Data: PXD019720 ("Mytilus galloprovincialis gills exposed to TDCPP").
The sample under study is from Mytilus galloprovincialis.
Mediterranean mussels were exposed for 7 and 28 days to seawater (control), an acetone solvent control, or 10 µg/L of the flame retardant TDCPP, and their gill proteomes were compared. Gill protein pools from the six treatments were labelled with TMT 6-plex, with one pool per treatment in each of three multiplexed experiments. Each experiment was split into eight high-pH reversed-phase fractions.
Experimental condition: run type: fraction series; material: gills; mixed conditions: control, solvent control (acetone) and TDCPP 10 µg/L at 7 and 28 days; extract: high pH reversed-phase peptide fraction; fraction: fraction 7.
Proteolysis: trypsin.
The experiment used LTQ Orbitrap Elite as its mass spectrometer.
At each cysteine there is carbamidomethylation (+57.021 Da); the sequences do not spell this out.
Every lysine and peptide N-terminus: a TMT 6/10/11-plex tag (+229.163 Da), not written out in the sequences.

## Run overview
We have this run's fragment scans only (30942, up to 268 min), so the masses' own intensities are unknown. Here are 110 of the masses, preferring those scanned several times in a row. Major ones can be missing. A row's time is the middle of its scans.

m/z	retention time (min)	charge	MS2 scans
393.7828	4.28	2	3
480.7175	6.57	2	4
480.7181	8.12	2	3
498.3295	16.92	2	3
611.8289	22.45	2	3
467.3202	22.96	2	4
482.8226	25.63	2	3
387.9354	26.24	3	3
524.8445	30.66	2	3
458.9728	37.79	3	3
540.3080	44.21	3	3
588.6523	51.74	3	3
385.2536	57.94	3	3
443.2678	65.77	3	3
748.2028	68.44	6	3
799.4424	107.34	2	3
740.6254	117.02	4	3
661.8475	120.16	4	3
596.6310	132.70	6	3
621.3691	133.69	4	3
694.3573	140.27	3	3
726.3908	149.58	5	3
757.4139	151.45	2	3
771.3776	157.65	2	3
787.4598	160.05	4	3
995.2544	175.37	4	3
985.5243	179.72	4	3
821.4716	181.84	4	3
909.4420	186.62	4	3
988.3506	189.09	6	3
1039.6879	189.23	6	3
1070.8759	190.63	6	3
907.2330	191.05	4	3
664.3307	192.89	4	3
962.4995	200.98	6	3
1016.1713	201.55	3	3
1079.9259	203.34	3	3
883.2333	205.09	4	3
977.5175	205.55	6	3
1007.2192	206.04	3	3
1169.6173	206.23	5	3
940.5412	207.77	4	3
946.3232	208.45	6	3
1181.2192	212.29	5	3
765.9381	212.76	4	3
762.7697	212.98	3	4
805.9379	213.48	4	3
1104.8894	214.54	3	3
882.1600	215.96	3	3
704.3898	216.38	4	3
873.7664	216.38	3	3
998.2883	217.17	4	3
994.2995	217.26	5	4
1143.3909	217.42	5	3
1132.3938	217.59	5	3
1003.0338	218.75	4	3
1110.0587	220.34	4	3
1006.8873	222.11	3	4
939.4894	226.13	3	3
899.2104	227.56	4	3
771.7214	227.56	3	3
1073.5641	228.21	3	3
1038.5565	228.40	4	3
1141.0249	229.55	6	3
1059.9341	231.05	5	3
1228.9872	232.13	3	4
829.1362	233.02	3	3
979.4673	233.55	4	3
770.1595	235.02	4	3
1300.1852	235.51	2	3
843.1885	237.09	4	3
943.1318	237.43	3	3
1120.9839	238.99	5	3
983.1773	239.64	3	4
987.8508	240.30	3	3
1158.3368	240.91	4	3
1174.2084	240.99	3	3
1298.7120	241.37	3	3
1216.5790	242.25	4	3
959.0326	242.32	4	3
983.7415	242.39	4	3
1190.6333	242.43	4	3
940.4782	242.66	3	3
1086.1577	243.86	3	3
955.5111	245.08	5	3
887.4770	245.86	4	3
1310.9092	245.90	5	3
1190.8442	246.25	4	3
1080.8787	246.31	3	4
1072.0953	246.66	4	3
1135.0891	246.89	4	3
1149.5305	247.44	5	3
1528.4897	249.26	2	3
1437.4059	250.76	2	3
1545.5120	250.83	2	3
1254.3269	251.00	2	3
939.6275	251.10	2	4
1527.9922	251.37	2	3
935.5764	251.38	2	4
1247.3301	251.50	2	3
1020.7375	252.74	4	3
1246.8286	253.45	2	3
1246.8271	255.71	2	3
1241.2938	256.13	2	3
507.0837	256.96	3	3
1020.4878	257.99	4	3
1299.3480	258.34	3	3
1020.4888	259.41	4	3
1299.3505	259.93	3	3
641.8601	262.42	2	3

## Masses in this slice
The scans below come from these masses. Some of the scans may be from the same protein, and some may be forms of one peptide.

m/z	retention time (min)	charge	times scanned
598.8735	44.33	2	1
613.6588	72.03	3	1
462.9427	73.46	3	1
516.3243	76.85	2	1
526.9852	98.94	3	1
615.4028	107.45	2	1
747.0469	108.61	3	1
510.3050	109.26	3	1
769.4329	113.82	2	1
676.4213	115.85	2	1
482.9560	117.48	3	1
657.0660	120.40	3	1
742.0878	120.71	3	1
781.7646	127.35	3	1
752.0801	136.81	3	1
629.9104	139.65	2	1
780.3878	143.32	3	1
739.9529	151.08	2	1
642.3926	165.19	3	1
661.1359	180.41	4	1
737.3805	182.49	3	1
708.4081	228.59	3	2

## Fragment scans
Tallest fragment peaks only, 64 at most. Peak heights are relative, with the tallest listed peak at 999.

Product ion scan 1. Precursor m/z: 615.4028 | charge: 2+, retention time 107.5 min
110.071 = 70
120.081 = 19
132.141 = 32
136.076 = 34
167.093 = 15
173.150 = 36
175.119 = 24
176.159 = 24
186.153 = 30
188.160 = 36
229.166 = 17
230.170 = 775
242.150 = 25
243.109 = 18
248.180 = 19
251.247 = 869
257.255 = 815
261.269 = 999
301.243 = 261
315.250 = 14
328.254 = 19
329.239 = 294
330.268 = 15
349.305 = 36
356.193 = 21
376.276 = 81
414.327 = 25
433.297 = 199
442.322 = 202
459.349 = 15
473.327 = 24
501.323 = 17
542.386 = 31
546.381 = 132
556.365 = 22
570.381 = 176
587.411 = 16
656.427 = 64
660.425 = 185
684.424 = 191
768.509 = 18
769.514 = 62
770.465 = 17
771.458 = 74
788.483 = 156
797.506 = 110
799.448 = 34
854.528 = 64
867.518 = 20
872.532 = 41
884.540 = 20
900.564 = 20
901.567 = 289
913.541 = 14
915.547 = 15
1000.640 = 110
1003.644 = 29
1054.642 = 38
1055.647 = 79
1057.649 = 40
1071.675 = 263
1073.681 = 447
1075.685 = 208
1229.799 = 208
Candidate peptides:
1. VLQNIGK (60%)
2. LVQNIGK (5%)
Matched peaks (first sequence): 230.170 = cleaved tag, 301.243 = a1, 329.239 = b1, 356.193 = internal LQN, 376.276 = y1, 414.327 = a2, 433.297 = y2, 442.322 = b2, 542.386 = a3, 546.381 = y3, 570.381 = b3, 656.427 = a4, 660.425 = y4, 684.424 = b4, 769.514 = a5, 771.458 = y5-NH3, 788.483 = y5, 797.506 = b5, 854.528 = b6, 884.540 = y6-NH3, 901.567 = y6, 1229.799 = prec

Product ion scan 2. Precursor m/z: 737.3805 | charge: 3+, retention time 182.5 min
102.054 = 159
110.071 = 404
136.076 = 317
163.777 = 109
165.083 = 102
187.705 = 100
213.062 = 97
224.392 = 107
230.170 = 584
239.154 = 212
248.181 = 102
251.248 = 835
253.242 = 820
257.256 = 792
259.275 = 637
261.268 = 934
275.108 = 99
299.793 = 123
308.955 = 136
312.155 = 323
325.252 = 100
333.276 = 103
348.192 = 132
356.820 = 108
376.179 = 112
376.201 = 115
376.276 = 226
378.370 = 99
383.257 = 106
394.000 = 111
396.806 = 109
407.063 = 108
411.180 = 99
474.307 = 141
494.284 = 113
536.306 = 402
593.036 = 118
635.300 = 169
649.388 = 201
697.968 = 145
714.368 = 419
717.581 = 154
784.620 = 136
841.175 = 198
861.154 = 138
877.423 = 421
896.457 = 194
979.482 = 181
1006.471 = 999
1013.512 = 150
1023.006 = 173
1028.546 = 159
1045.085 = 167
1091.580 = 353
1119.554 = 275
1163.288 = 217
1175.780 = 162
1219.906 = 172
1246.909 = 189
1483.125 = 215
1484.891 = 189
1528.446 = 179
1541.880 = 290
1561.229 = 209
Candidate peptides:
1. YTYGYEIPVDMLCK (99%)
Matched peaks: 102.054 = imm E, 136.076 = imm Y, 230.170 = cleaved tag, 312.155 = internal PVD, 376.276 = y1, 494.284 = b2, 536.306 = y2, 649.388 = y3, 714.368 = b4, 877.423 = b5, 1006.471 = b6, 1091.580 = y7, 1119.554 = b7

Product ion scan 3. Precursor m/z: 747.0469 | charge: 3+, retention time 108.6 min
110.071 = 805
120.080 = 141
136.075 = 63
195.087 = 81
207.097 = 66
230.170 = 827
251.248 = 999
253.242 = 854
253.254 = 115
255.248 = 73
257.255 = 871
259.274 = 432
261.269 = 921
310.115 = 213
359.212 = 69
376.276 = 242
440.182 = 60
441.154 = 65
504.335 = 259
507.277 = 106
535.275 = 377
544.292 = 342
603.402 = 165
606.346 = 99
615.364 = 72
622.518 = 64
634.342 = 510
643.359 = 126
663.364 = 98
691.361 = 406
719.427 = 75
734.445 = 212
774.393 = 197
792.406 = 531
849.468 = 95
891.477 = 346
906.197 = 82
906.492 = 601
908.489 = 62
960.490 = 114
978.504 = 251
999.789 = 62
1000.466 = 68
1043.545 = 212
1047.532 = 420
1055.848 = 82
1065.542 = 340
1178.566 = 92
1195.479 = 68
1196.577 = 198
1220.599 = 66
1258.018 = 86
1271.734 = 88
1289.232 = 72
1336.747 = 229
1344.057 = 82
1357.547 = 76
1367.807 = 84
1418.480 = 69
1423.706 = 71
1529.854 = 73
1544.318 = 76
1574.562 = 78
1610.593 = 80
Candidate peptides:
1. EANFTVSSMHGDMVQK (99%)
Matched peaks: 110.071 = imm H, 120.080 = imm F, 195.087 = internal HG, 230.170 = cleaved tag, 310.115 = internal HGD, 359.212 = b1, 376.276 = y1, 441.154 = internal MHGD, 504.335 = y2, 544.292 = b3, 603.402 = y3, 663.364 = a4, 691.361 = b4, 734.445 = y4, 774.393 = b5-H2O, 792.406 = b5, 849.468 = y5, 891.477 = b6, 906.492 = y6, 960.490 = b7-H2O, 978.504 = b7, 1043.545 = y7, 1047.532 = b8-H2O, 1065.542 = b8, 1178.566 = b9-H2O, 1196.577 = b9

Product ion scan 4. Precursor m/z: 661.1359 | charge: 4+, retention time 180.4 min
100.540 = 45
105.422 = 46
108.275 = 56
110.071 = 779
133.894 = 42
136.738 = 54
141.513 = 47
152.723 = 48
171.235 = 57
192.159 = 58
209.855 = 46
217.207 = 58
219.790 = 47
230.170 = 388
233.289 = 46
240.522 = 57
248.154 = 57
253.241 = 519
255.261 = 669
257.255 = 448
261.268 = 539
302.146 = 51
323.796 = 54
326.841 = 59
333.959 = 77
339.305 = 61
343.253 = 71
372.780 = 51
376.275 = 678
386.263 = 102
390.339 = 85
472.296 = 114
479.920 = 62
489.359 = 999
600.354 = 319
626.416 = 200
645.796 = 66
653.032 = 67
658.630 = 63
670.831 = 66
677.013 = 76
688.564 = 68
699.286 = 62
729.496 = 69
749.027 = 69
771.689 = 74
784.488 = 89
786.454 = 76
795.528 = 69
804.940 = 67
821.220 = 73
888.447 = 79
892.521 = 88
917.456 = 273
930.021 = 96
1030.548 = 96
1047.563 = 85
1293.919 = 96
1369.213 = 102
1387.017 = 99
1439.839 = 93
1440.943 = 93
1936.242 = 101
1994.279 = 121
Candidate peptides:
1. LEQMEGLKEILDSAHIK (99%)
Matched peaks: 110.071 = imm H, 230.170 = cleaved tag, 343.253 = b1, 376.275 = y1, 472.296 = b2, 489.359 = y2, 600.354 = b3, 626.416 = y3, 784.488 = y5, 917.456 = b6, 1030.548 = b7

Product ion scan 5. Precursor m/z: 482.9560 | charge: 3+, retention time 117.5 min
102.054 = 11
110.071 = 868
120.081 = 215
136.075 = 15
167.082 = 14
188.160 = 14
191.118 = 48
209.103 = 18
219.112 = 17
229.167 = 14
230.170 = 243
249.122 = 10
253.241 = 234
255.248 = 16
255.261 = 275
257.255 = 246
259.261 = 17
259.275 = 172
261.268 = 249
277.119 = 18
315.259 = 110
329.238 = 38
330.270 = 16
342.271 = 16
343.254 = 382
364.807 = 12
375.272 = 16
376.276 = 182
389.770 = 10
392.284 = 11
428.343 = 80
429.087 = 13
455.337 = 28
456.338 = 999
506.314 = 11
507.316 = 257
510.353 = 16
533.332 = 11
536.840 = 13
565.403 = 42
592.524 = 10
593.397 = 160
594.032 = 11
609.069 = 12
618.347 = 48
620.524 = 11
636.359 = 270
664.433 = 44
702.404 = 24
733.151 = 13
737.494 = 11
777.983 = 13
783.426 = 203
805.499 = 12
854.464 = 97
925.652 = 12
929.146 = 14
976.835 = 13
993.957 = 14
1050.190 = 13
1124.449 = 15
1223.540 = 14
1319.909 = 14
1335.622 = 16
Candidate peptides:
1. IIHAFEMK (99%)
Matched peaks: 102.054 = imm E, 110.071 = imm H, 120.081 = imm F, 191.118 = internal AF-CO, 209.103 = internal HA, 219.112 = internal AF, 230.170 = cleaved tag, 249.122 = internal FE-CO, 277.119 = internal FE, 315.259 = a1, 343.254 = b1, 376.276 = y1, 428.343 = a2, 456.338 = b2, 507.316 = y2, 565.403 = a3, 593.397 = b3, 618.347 = y3-H2O, 636.359 = y3, 664.433 = b4, 783.426 = y4, 854.464 = y5

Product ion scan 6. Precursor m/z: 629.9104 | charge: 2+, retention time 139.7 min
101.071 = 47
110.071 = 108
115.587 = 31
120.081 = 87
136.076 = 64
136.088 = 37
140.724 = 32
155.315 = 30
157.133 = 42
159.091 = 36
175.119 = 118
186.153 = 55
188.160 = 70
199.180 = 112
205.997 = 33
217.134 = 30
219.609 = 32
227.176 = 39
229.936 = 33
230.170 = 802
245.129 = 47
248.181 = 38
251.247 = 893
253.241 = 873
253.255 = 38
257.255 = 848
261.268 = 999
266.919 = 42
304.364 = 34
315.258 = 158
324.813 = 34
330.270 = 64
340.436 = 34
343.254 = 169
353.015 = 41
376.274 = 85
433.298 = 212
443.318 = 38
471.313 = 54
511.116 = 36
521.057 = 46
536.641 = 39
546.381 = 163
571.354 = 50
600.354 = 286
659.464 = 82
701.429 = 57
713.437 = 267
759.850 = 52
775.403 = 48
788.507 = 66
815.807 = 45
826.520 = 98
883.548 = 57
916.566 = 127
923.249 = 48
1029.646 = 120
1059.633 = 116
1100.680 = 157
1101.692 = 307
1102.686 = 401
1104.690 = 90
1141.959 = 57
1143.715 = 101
Candidate peptides:
1. LQEILGK (99%)
Matched peaks: 101.071 = imm Q, 230.170 = cleaved tag, 315.258 = a1, 343.254 = b1, 376.274 = y1, 433.298 = y2, 443.318 = a2, 471.313 = b2, 546.381 = y3, 600.354 = b3, 659.464 = y4, 713.437 = b4, 788.507 = y5, 826.520 = b5, 883.548 = b6, 916.566 = y6

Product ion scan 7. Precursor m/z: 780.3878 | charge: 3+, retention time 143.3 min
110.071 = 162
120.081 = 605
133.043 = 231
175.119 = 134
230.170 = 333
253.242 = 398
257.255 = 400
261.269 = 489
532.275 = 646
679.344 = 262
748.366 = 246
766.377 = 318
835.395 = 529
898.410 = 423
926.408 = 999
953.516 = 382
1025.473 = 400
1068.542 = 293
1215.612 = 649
Candidate peptides:
1. GMNFSCVVFDTAPTGHTLR (99%)
Matched peaks: 110.071 = imm H, 120.081 = imm F, 133.043 = imm C(cam), 175.119 = y1, 230.170 = cleaved tag, 532.275 = b3, 679.344 = b4, 748.366 = b5-H2O, 766.377 = b5, 898.410 = a6, 926.408 = b6, 953.516 = y9, 1025.473 = b7, 1068.542 = y10, 1215.612 = y11

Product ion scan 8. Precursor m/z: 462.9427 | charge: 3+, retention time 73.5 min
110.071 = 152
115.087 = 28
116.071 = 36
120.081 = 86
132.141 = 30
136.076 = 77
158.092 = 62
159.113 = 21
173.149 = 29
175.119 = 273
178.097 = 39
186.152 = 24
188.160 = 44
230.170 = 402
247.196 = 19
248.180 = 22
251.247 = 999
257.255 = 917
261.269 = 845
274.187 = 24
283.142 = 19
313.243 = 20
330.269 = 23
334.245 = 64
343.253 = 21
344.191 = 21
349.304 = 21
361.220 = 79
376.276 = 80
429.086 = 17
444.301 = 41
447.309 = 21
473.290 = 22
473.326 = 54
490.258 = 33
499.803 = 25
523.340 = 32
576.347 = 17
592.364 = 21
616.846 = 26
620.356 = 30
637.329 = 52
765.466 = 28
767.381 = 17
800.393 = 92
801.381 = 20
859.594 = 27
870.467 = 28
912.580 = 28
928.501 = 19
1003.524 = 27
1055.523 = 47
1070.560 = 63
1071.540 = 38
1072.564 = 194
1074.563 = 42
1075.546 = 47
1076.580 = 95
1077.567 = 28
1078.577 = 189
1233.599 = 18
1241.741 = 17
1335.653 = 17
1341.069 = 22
Candidate peptides:
1. KYFESVR (90%)
Matched peaks: 120.081 = imm F, 136.076 = imm Y, 158.092 = y1-NH3, 175.119 = y1, 230.170 = cleaved tag, 274.187 = y2, 344.191 = y3-NH3, 361.220 = y3, 490.258 = y4, 637.329 = y5, 800.393 = y6

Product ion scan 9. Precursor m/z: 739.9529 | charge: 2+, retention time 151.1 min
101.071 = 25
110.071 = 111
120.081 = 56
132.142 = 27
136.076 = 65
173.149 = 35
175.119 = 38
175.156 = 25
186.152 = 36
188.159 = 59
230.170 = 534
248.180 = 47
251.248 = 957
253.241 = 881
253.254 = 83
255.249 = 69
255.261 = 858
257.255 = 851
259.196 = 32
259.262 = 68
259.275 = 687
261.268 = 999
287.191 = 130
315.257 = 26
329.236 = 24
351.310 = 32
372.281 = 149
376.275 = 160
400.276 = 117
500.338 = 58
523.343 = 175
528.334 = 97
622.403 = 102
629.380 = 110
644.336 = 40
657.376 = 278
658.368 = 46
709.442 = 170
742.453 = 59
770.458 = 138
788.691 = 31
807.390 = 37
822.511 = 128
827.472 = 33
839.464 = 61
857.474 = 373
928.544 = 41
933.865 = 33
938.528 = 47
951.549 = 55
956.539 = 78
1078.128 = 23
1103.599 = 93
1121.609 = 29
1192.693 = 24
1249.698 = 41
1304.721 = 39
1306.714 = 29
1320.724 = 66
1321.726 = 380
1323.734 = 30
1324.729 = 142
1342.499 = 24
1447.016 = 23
Candidate peptides:
1. GLQELSVFK (99%)
Matched peaks: 101.071 = imm Q, 120.081 = imm F, 230.170 = cleaved tag, 259.196 = a1, 287.191 = b1, 372.281 = a2, 376.275 = y1, 400.276 = b2, 500.338 = a3, 523.343 = y2, 528.334 = b3, 629.380 = a4, 657.376 = b4, 709.442 = y4, 770.458 = b5

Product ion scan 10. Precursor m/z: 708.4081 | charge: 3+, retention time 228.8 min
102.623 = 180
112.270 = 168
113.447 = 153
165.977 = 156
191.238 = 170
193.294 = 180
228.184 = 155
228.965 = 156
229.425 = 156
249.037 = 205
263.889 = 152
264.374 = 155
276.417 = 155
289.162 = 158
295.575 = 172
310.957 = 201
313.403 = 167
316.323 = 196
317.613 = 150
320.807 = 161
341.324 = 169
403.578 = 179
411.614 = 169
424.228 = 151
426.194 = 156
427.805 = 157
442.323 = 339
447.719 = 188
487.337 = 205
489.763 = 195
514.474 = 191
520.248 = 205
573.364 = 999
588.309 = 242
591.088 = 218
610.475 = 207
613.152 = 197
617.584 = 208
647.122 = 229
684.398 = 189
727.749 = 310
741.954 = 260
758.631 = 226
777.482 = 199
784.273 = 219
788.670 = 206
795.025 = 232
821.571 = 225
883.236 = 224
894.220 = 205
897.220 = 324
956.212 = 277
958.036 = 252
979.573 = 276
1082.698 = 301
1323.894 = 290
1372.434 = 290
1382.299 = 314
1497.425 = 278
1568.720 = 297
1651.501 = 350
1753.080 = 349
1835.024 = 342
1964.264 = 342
Candidate peptides:
1. VLMPPAGSLLDVLALDNR (60%)
Matched peaks: 289.162 = y2, 442.323 = b2, 573.364 = b3, 588.309 = y5

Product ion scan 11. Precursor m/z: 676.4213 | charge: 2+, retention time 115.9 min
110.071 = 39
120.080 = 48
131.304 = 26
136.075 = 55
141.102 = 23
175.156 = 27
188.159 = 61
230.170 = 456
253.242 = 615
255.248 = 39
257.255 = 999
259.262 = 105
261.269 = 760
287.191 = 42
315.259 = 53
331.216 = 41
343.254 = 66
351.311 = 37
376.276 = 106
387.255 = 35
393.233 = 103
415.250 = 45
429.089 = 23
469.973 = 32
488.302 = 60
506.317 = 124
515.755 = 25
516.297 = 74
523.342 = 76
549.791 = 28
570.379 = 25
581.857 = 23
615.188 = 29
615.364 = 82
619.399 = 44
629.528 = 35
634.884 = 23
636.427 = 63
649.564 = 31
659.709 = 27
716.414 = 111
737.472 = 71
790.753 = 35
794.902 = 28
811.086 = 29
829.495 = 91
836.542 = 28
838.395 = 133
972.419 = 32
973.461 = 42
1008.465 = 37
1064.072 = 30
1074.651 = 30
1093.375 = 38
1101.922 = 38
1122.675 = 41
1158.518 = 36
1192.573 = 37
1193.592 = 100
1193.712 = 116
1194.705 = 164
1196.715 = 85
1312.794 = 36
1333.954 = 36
Candidate peptides:
1. GQTVTLFK (99%)
Matched peaks: 120.080 = imm F, 230.170 = cleaved tag, 287.191 = b1, 376.276 = y1, 387.255 = a2, 415.250 = b2, 488.302 = a3, 506.317 = y2-NH3, 516.297 = b3, 523.342 = y2, 615.364 = b4, 619.399 = y3-NH3, 636.427 = y3, 716.414 = b5, 737.472 = y4, 829.495 = b6, 836.542 = y5

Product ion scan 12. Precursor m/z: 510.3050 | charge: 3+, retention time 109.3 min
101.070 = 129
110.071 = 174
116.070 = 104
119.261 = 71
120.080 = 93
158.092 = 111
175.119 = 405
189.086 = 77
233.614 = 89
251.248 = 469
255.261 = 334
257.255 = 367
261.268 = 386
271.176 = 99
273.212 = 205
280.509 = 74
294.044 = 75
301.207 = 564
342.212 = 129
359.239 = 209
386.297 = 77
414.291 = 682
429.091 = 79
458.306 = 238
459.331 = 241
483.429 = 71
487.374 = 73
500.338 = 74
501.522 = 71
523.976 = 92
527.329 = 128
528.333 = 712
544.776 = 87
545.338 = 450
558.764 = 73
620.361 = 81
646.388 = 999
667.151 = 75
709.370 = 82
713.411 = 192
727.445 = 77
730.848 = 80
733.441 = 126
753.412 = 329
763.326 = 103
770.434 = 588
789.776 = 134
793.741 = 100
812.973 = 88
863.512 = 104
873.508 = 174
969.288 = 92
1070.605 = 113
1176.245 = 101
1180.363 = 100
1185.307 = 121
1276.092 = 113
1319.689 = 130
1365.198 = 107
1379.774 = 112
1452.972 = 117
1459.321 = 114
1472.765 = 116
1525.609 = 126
Candidate peptides:
1. AINQGGLTSVAIR (99%)
Matched peaks: 101.070 = imm Q, 158.092 = y1-NH3, 175.119 = y1, 189.086 = internal TS, 271.176 = y2-NH3, 273.212 = a1, 301.207 = b1, 342.212 = y3-NH3, 359.239 = y3, 386.297 = a2, 414.291 = b2, 458.306 = y4, 500.338 = a3, 527.329 = y5-H2O, 528.333 = b3, 545.338 = y5, 646.388 = y6, 713.411 = b5, 753.412 = b6-NH3, 770.434 = b6, 873.508 = y9

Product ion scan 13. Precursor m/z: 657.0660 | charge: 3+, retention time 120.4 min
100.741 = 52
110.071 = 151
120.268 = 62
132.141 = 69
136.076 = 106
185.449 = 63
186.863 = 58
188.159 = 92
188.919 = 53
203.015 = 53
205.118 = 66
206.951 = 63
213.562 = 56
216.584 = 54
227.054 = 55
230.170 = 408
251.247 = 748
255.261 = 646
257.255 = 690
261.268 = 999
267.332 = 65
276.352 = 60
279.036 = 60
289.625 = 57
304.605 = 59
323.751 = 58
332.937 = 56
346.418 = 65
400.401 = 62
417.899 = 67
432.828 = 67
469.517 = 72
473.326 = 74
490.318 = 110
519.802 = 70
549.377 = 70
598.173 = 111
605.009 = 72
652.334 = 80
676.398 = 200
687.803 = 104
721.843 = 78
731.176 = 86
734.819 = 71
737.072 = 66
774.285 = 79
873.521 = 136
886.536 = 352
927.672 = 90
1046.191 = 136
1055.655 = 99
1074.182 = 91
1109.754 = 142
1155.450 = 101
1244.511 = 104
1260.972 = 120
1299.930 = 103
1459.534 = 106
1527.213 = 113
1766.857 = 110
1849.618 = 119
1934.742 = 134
Candidate peptides:
1. NKGDPIPIWNK (90%)
Matched peaks: 230.170 = cleaved tag, 490.318 = y2, 676.398 = y3, 873.521 = b4, 886.536 = y5

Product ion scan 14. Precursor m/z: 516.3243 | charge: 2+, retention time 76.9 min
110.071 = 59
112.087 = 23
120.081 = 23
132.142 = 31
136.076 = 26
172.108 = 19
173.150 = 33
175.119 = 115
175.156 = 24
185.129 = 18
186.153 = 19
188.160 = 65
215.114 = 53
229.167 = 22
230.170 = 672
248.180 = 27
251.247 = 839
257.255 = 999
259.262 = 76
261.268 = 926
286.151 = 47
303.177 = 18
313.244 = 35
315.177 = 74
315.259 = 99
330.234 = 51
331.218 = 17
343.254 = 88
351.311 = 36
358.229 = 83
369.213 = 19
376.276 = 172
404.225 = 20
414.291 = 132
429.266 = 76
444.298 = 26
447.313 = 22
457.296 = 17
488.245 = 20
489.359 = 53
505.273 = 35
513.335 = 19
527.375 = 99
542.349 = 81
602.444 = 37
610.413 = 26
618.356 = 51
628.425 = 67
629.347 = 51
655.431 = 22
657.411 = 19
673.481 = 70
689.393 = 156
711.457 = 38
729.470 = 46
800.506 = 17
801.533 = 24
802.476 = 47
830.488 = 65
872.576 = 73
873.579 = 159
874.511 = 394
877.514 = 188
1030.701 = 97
Candidate peptides:
1. IAITTAGR (99%)
Matched peaks: 112.087 = imm R-NH3, 175.119 = y1, 215.114 = y2-NH3, 230.170 = cleaved tag, 286.151 = y3-NH3, 303.177 = y3, 315.259 = a1, 343.254 = b1, 404.225 = y4, 414.291 = b2, 488.245 = y5-NH3, 505.273 = y5, 527.375 = b3, 610.413 = b4-H2O, 618.356 = y6, 628.425 = b4, 689.393 = y7, 711.457 = b5-H2O, 729.470 = b5, 800.506 = b6

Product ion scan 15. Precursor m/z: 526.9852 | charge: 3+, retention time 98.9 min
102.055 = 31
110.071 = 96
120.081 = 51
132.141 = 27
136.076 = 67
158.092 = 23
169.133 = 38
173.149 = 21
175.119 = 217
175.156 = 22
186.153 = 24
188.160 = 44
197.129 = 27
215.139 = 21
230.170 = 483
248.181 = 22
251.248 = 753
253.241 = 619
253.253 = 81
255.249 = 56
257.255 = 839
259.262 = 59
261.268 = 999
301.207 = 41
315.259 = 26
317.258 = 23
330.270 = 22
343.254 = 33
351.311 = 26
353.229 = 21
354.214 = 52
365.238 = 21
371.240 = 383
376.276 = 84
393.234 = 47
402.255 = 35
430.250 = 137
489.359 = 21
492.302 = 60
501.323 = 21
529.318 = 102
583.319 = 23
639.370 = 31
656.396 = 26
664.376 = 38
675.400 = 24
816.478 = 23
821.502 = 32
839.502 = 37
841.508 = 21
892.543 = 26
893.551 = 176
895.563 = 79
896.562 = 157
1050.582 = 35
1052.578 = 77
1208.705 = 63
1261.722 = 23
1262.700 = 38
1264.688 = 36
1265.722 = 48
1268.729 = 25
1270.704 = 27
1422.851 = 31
Candidate peptides:
1. YVFKPDPVR (99%)
Matched peaks: 120.081 = imm F, 136.076 = imm Y, 158.092 = y1-NH3, 175.119 = y1, 230.170 = cleaved tag, 353.229 = y3-H2O, 354.214 = y3-NH3, 365.238 = a1, 371.240 = y3, 393.234 = b1, 492.302 = b2, 583.319 = y5, 639.370 = b3, 1208.705 = b6

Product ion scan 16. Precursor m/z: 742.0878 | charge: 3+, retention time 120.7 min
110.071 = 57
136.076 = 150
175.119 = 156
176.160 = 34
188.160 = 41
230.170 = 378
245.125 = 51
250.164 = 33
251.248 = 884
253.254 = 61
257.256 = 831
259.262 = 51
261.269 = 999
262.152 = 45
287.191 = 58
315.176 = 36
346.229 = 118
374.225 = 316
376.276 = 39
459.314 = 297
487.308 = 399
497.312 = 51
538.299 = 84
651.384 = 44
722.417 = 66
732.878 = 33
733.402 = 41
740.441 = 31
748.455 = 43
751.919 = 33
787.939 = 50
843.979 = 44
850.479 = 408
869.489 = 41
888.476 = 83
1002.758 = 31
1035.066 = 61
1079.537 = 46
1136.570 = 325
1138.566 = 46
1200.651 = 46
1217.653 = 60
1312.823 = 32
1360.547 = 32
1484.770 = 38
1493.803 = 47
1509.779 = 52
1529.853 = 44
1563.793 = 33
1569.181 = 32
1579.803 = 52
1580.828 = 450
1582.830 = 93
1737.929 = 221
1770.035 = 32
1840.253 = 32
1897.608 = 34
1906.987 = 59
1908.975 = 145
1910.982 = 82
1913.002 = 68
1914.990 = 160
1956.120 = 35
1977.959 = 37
Candidate peptides:
1. GSIPFKGNDQAIYISR (99%)
Matched peaks: 136.076 = imm Y, 175.119 = y1, 230.170 = cleaved tag, 245.125 = y2-NH3, 262.152 = y2, 287.191 = b1, 346.229 = a2, 374.225 = b2, 459.314 = a3, 487.308 = b3, 538.299 = y4, 651.384 = y5, 722.417 = y6, 751.919 = b10(2+), 843.979 = b12(2+), 850.479 = y7, 869.489 = y13(2+), 888.476 = internal PFKGND, 1079.537 = y9, 1136.570 = y10, 1493.803 = y11, 1737.929 = y13

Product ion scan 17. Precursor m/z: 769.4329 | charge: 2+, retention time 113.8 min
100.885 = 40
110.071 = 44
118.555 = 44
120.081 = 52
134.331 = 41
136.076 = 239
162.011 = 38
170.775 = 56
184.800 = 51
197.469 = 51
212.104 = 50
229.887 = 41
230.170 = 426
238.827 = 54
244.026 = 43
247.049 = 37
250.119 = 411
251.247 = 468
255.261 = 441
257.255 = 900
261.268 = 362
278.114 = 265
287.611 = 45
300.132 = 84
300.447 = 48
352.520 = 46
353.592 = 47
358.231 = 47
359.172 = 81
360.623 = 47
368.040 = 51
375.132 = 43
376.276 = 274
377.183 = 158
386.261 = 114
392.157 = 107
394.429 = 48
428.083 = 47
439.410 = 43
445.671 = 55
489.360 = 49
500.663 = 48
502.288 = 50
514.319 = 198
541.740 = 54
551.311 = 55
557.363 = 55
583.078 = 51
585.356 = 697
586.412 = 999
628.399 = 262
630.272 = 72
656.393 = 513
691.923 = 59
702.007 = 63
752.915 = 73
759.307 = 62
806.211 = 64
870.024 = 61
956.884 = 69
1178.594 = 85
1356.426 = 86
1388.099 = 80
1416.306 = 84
Candidate peptides: unassigned

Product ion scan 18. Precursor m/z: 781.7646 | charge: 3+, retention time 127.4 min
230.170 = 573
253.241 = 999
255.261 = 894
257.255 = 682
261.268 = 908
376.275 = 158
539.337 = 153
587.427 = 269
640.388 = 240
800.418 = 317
Candidate peptides:
1. KPWYEGPNICTYK (90%)
Matched peaks: 230.170 = cleaved tag, 376.275 = y1, 539.337 = y2, 587.427 = b1, 640.388 = y3, 800.418 = y4

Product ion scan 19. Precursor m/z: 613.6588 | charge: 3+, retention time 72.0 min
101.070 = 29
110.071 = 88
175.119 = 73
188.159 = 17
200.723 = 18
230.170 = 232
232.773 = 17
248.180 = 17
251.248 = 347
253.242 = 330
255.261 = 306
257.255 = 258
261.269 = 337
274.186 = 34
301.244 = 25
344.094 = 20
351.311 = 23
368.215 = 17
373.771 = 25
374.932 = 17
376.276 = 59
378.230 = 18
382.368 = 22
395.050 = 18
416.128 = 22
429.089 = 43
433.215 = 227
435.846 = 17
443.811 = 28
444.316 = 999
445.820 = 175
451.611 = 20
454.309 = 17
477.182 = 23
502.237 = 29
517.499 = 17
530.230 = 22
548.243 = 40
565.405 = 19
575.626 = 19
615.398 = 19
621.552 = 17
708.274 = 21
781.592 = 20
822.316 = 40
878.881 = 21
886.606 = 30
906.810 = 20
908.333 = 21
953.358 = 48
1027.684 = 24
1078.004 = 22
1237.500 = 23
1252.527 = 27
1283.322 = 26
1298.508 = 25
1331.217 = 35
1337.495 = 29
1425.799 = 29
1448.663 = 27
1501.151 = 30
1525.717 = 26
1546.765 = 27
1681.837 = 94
Candidate peptides: unassigned

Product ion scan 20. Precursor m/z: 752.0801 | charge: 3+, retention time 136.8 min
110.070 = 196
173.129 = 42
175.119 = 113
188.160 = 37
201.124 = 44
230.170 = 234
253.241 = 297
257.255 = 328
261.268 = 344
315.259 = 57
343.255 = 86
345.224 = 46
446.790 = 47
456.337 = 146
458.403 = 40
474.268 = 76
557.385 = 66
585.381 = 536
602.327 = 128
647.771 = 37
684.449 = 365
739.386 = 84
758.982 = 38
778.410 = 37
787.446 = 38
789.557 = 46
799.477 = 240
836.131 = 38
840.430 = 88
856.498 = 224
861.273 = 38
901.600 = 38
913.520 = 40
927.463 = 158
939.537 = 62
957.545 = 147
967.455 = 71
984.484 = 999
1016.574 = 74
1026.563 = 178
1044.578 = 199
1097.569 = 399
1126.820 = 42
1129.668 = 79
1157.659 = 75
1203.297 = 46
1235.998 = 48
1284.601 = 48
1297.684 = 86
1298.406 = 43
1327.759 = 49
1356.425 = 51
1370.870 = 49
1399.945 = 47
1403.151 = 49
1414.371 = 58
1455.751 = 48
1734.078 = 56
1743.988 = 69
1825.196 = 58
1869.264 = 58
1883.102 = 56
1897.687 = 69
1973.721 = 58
Candidate peptides:
1. ILEVN(+0.98)GTSLIGSTHQEAVR (99%)
Matched peaks: 110.070 = imm H, 173.129 = internal SL-CO, 175.119 = y1, 201.124 = internal SL, 230.170 = cleaved tag, 315.259 = a1, 343.255 = b1, 345.224 = y3, 456.337 = b2, 474.268 = y4, 557.385 = a3, 585.381 = b3, 602.327 = y5, 684.449 = b4, 739.386 = y6, 799.477 = b5, 840.430 = y7, 856.498 = b6, 927.463 = y8, 939.537 = b7-H2O, 957.545 = b7, 967.455 = y9-NH3, 984.484 = y9, 1026.563 = b8-H2O, 1044.578 = b8, 1097.569 = y10, 1129.668 = a9, 1157.659 = b9, 1297.684 = y12, 1327.759 = b11, 1455.751 = y14

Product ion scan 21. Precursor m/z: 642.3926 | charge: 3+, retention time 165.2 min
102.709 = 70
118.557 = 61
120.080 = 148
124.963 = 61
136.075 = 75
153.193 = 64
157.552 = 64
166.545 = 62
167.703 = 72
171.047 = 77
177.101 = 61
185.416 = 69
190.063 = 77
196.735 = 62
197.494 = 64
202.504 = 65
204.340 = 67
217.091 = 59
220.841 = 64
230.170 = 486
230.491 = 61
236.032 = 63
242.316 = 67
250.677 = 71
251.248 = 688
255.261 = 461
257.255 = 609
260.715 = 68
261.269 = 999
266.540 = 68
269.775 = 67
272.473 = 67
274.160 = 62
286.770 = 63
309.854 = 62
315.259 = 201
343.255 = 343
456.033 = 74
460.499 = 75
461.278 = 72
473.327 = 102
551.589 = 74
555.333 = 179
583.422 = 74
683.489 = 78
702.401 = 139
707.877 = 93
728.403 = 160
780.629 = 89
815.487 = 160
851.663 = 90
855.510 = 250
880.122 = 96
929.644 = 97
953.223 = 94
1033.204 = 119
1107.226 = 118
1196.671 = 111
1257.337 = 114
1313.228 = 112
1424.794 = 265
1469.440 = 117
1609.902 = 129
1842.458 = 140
Candidate peptides:
1. LPDFLVRPDLGPK (99%)
Matched peaks: 120.080 = imm F, 230.170 = cleaved tag, 315.259 = a1, 343.255 = b1, 473.327 = y2, 555.333 = b3, 702.401 = b4, 815.487 = b5, 855.510 = y6

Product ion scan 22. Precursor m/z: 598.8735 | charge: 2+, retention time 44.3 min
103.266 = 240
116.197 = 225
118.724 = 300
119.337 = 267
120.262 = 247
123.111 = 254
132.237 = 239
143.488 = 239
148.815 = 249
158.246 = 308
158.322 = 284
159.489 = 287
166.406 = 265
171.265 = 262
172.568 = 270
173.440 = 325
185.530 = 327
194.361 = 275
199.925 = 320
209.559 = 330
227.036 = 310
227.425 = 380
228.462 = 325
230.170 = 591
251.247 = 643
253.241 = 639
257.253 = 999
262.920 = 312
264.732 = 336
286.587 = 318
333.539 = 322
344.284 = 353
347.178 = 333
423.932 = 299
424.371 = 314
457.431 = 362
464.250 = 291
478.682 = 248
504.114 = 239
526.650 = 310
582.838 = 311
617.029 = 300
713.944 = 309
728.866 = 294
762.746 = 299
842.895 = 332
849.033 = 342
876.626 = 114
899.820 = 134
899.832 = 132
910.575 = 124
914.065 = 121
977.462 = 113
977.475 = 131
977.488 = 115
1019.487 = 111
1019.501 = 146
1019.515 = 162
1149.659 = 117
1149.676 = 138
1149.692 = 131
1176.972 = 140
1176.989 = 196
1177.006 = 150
Candidate peptides: unidentified

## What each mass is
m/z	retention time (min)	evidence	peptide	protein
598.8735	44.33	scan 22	no label	-
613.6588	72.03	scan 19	no label	-
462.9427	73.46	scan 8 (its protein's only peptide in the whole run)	KYFESVR	Glutathione S-transferase (A0A8B6BF20) (rests on one peptide)
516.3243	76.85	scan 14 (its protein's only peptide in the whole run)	IAITTAGR	WWE domain-containing protein (A0A8B6DV78) (rests on one peptide)
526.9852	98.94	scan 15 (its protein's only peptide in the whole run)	YVFKPDPVR	Dedicator of cytokinesis protein 9 (A0A8B6G1X3) (rests on one peptide)
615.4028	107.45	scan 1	VLQNIGK (uncertain)	-
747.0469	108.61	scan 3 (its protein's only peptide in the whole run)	EANFTVSSMHGDMVQK	RNA helicase (A0A8B6CGZ2) (rests on one peptide)
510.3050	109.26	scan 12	AINQGGLTSVAIR	20S proteasome subunit alpha 1 (A0A8B6F3A2)
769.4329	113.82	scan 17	no label	-
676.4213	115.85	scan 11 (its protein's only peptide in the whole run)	GQTVTLFK	GRIP and coiled-coil domain-containing protein 2 (A0A8B6BK67) (rests on one peptide)
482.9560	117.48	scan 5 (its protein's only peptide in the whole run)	IIHAFEMK	Uncharacterized protein (A0A8B6FXD6) (rests on one peptide)
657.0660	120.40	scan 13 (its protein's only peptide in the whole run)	NKGDPIPIWNK	Uncharacterized protein (A0A8B6HG90) (rests on one peptide)
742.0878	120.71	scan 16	GSIPFKGNDQAIYISR	Protein scribble (A0A8B6F0T3)
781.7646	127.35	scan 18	KPWYEGPNICTYK	Transforming growth factor-beta-induced protein (A0A8B6C1U1)
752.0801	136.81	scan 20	ILEVN(+0.98)GTSLIGSTHQEAVR	Protein scribble (A0A8B6F0T3)
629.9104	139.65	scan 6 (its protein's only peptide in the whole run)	LQEILGK	Uncharacterized protein (A0A8B6FEW7) (rests on one peptide)
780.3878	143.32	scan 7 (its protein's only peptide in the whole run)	GMNFSCVVFDTAPTGHTLR	ATPase ASNA1 homolog (A0A8B6GEY3) (rests on one peptide)
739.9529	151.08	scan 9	GLQELSVFK	Protein scribble (A0A8B6F0T3)
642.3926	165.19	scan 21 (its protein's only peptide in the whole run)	LPDFLVRPDLGPK	[histone H3]-dimethyl-L-lysine(9) demethylase (A0A8B6E3I6) (rests on one peptide)
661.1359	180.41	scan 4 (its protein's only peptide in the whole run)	LEQMEGLKEILDSAHIK	Dynactin 3 (A0A8B6HTG9) (rests on one peptide)
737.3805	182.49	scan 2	YTYGYEIPVDMLCK	20S proteasome subunit alpha 1 (A0A8B6F3A2)
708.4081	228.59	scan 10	VLMPPAGSLLDVLALDNR (uncertain)	Transforming growth factor-beta-induced protein (A0A8B6C1U1), if the peptide is right

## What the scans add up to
- Scans 2 and 12: 2 peptides of 20S proteasome subunit alpha 1 (MGAL_10B071833, A0A8B6F3A2). These scans cover residues 8-20 and 80-93 of its 220 residues.
- Scans 9, 16 and 20: 3 peptides of Protein scribble (MGAL_10B085492, A0A8B6F0T3). These scans cover residues 655-670, 1031-1039 and 1090-1108 of its 1525 residues.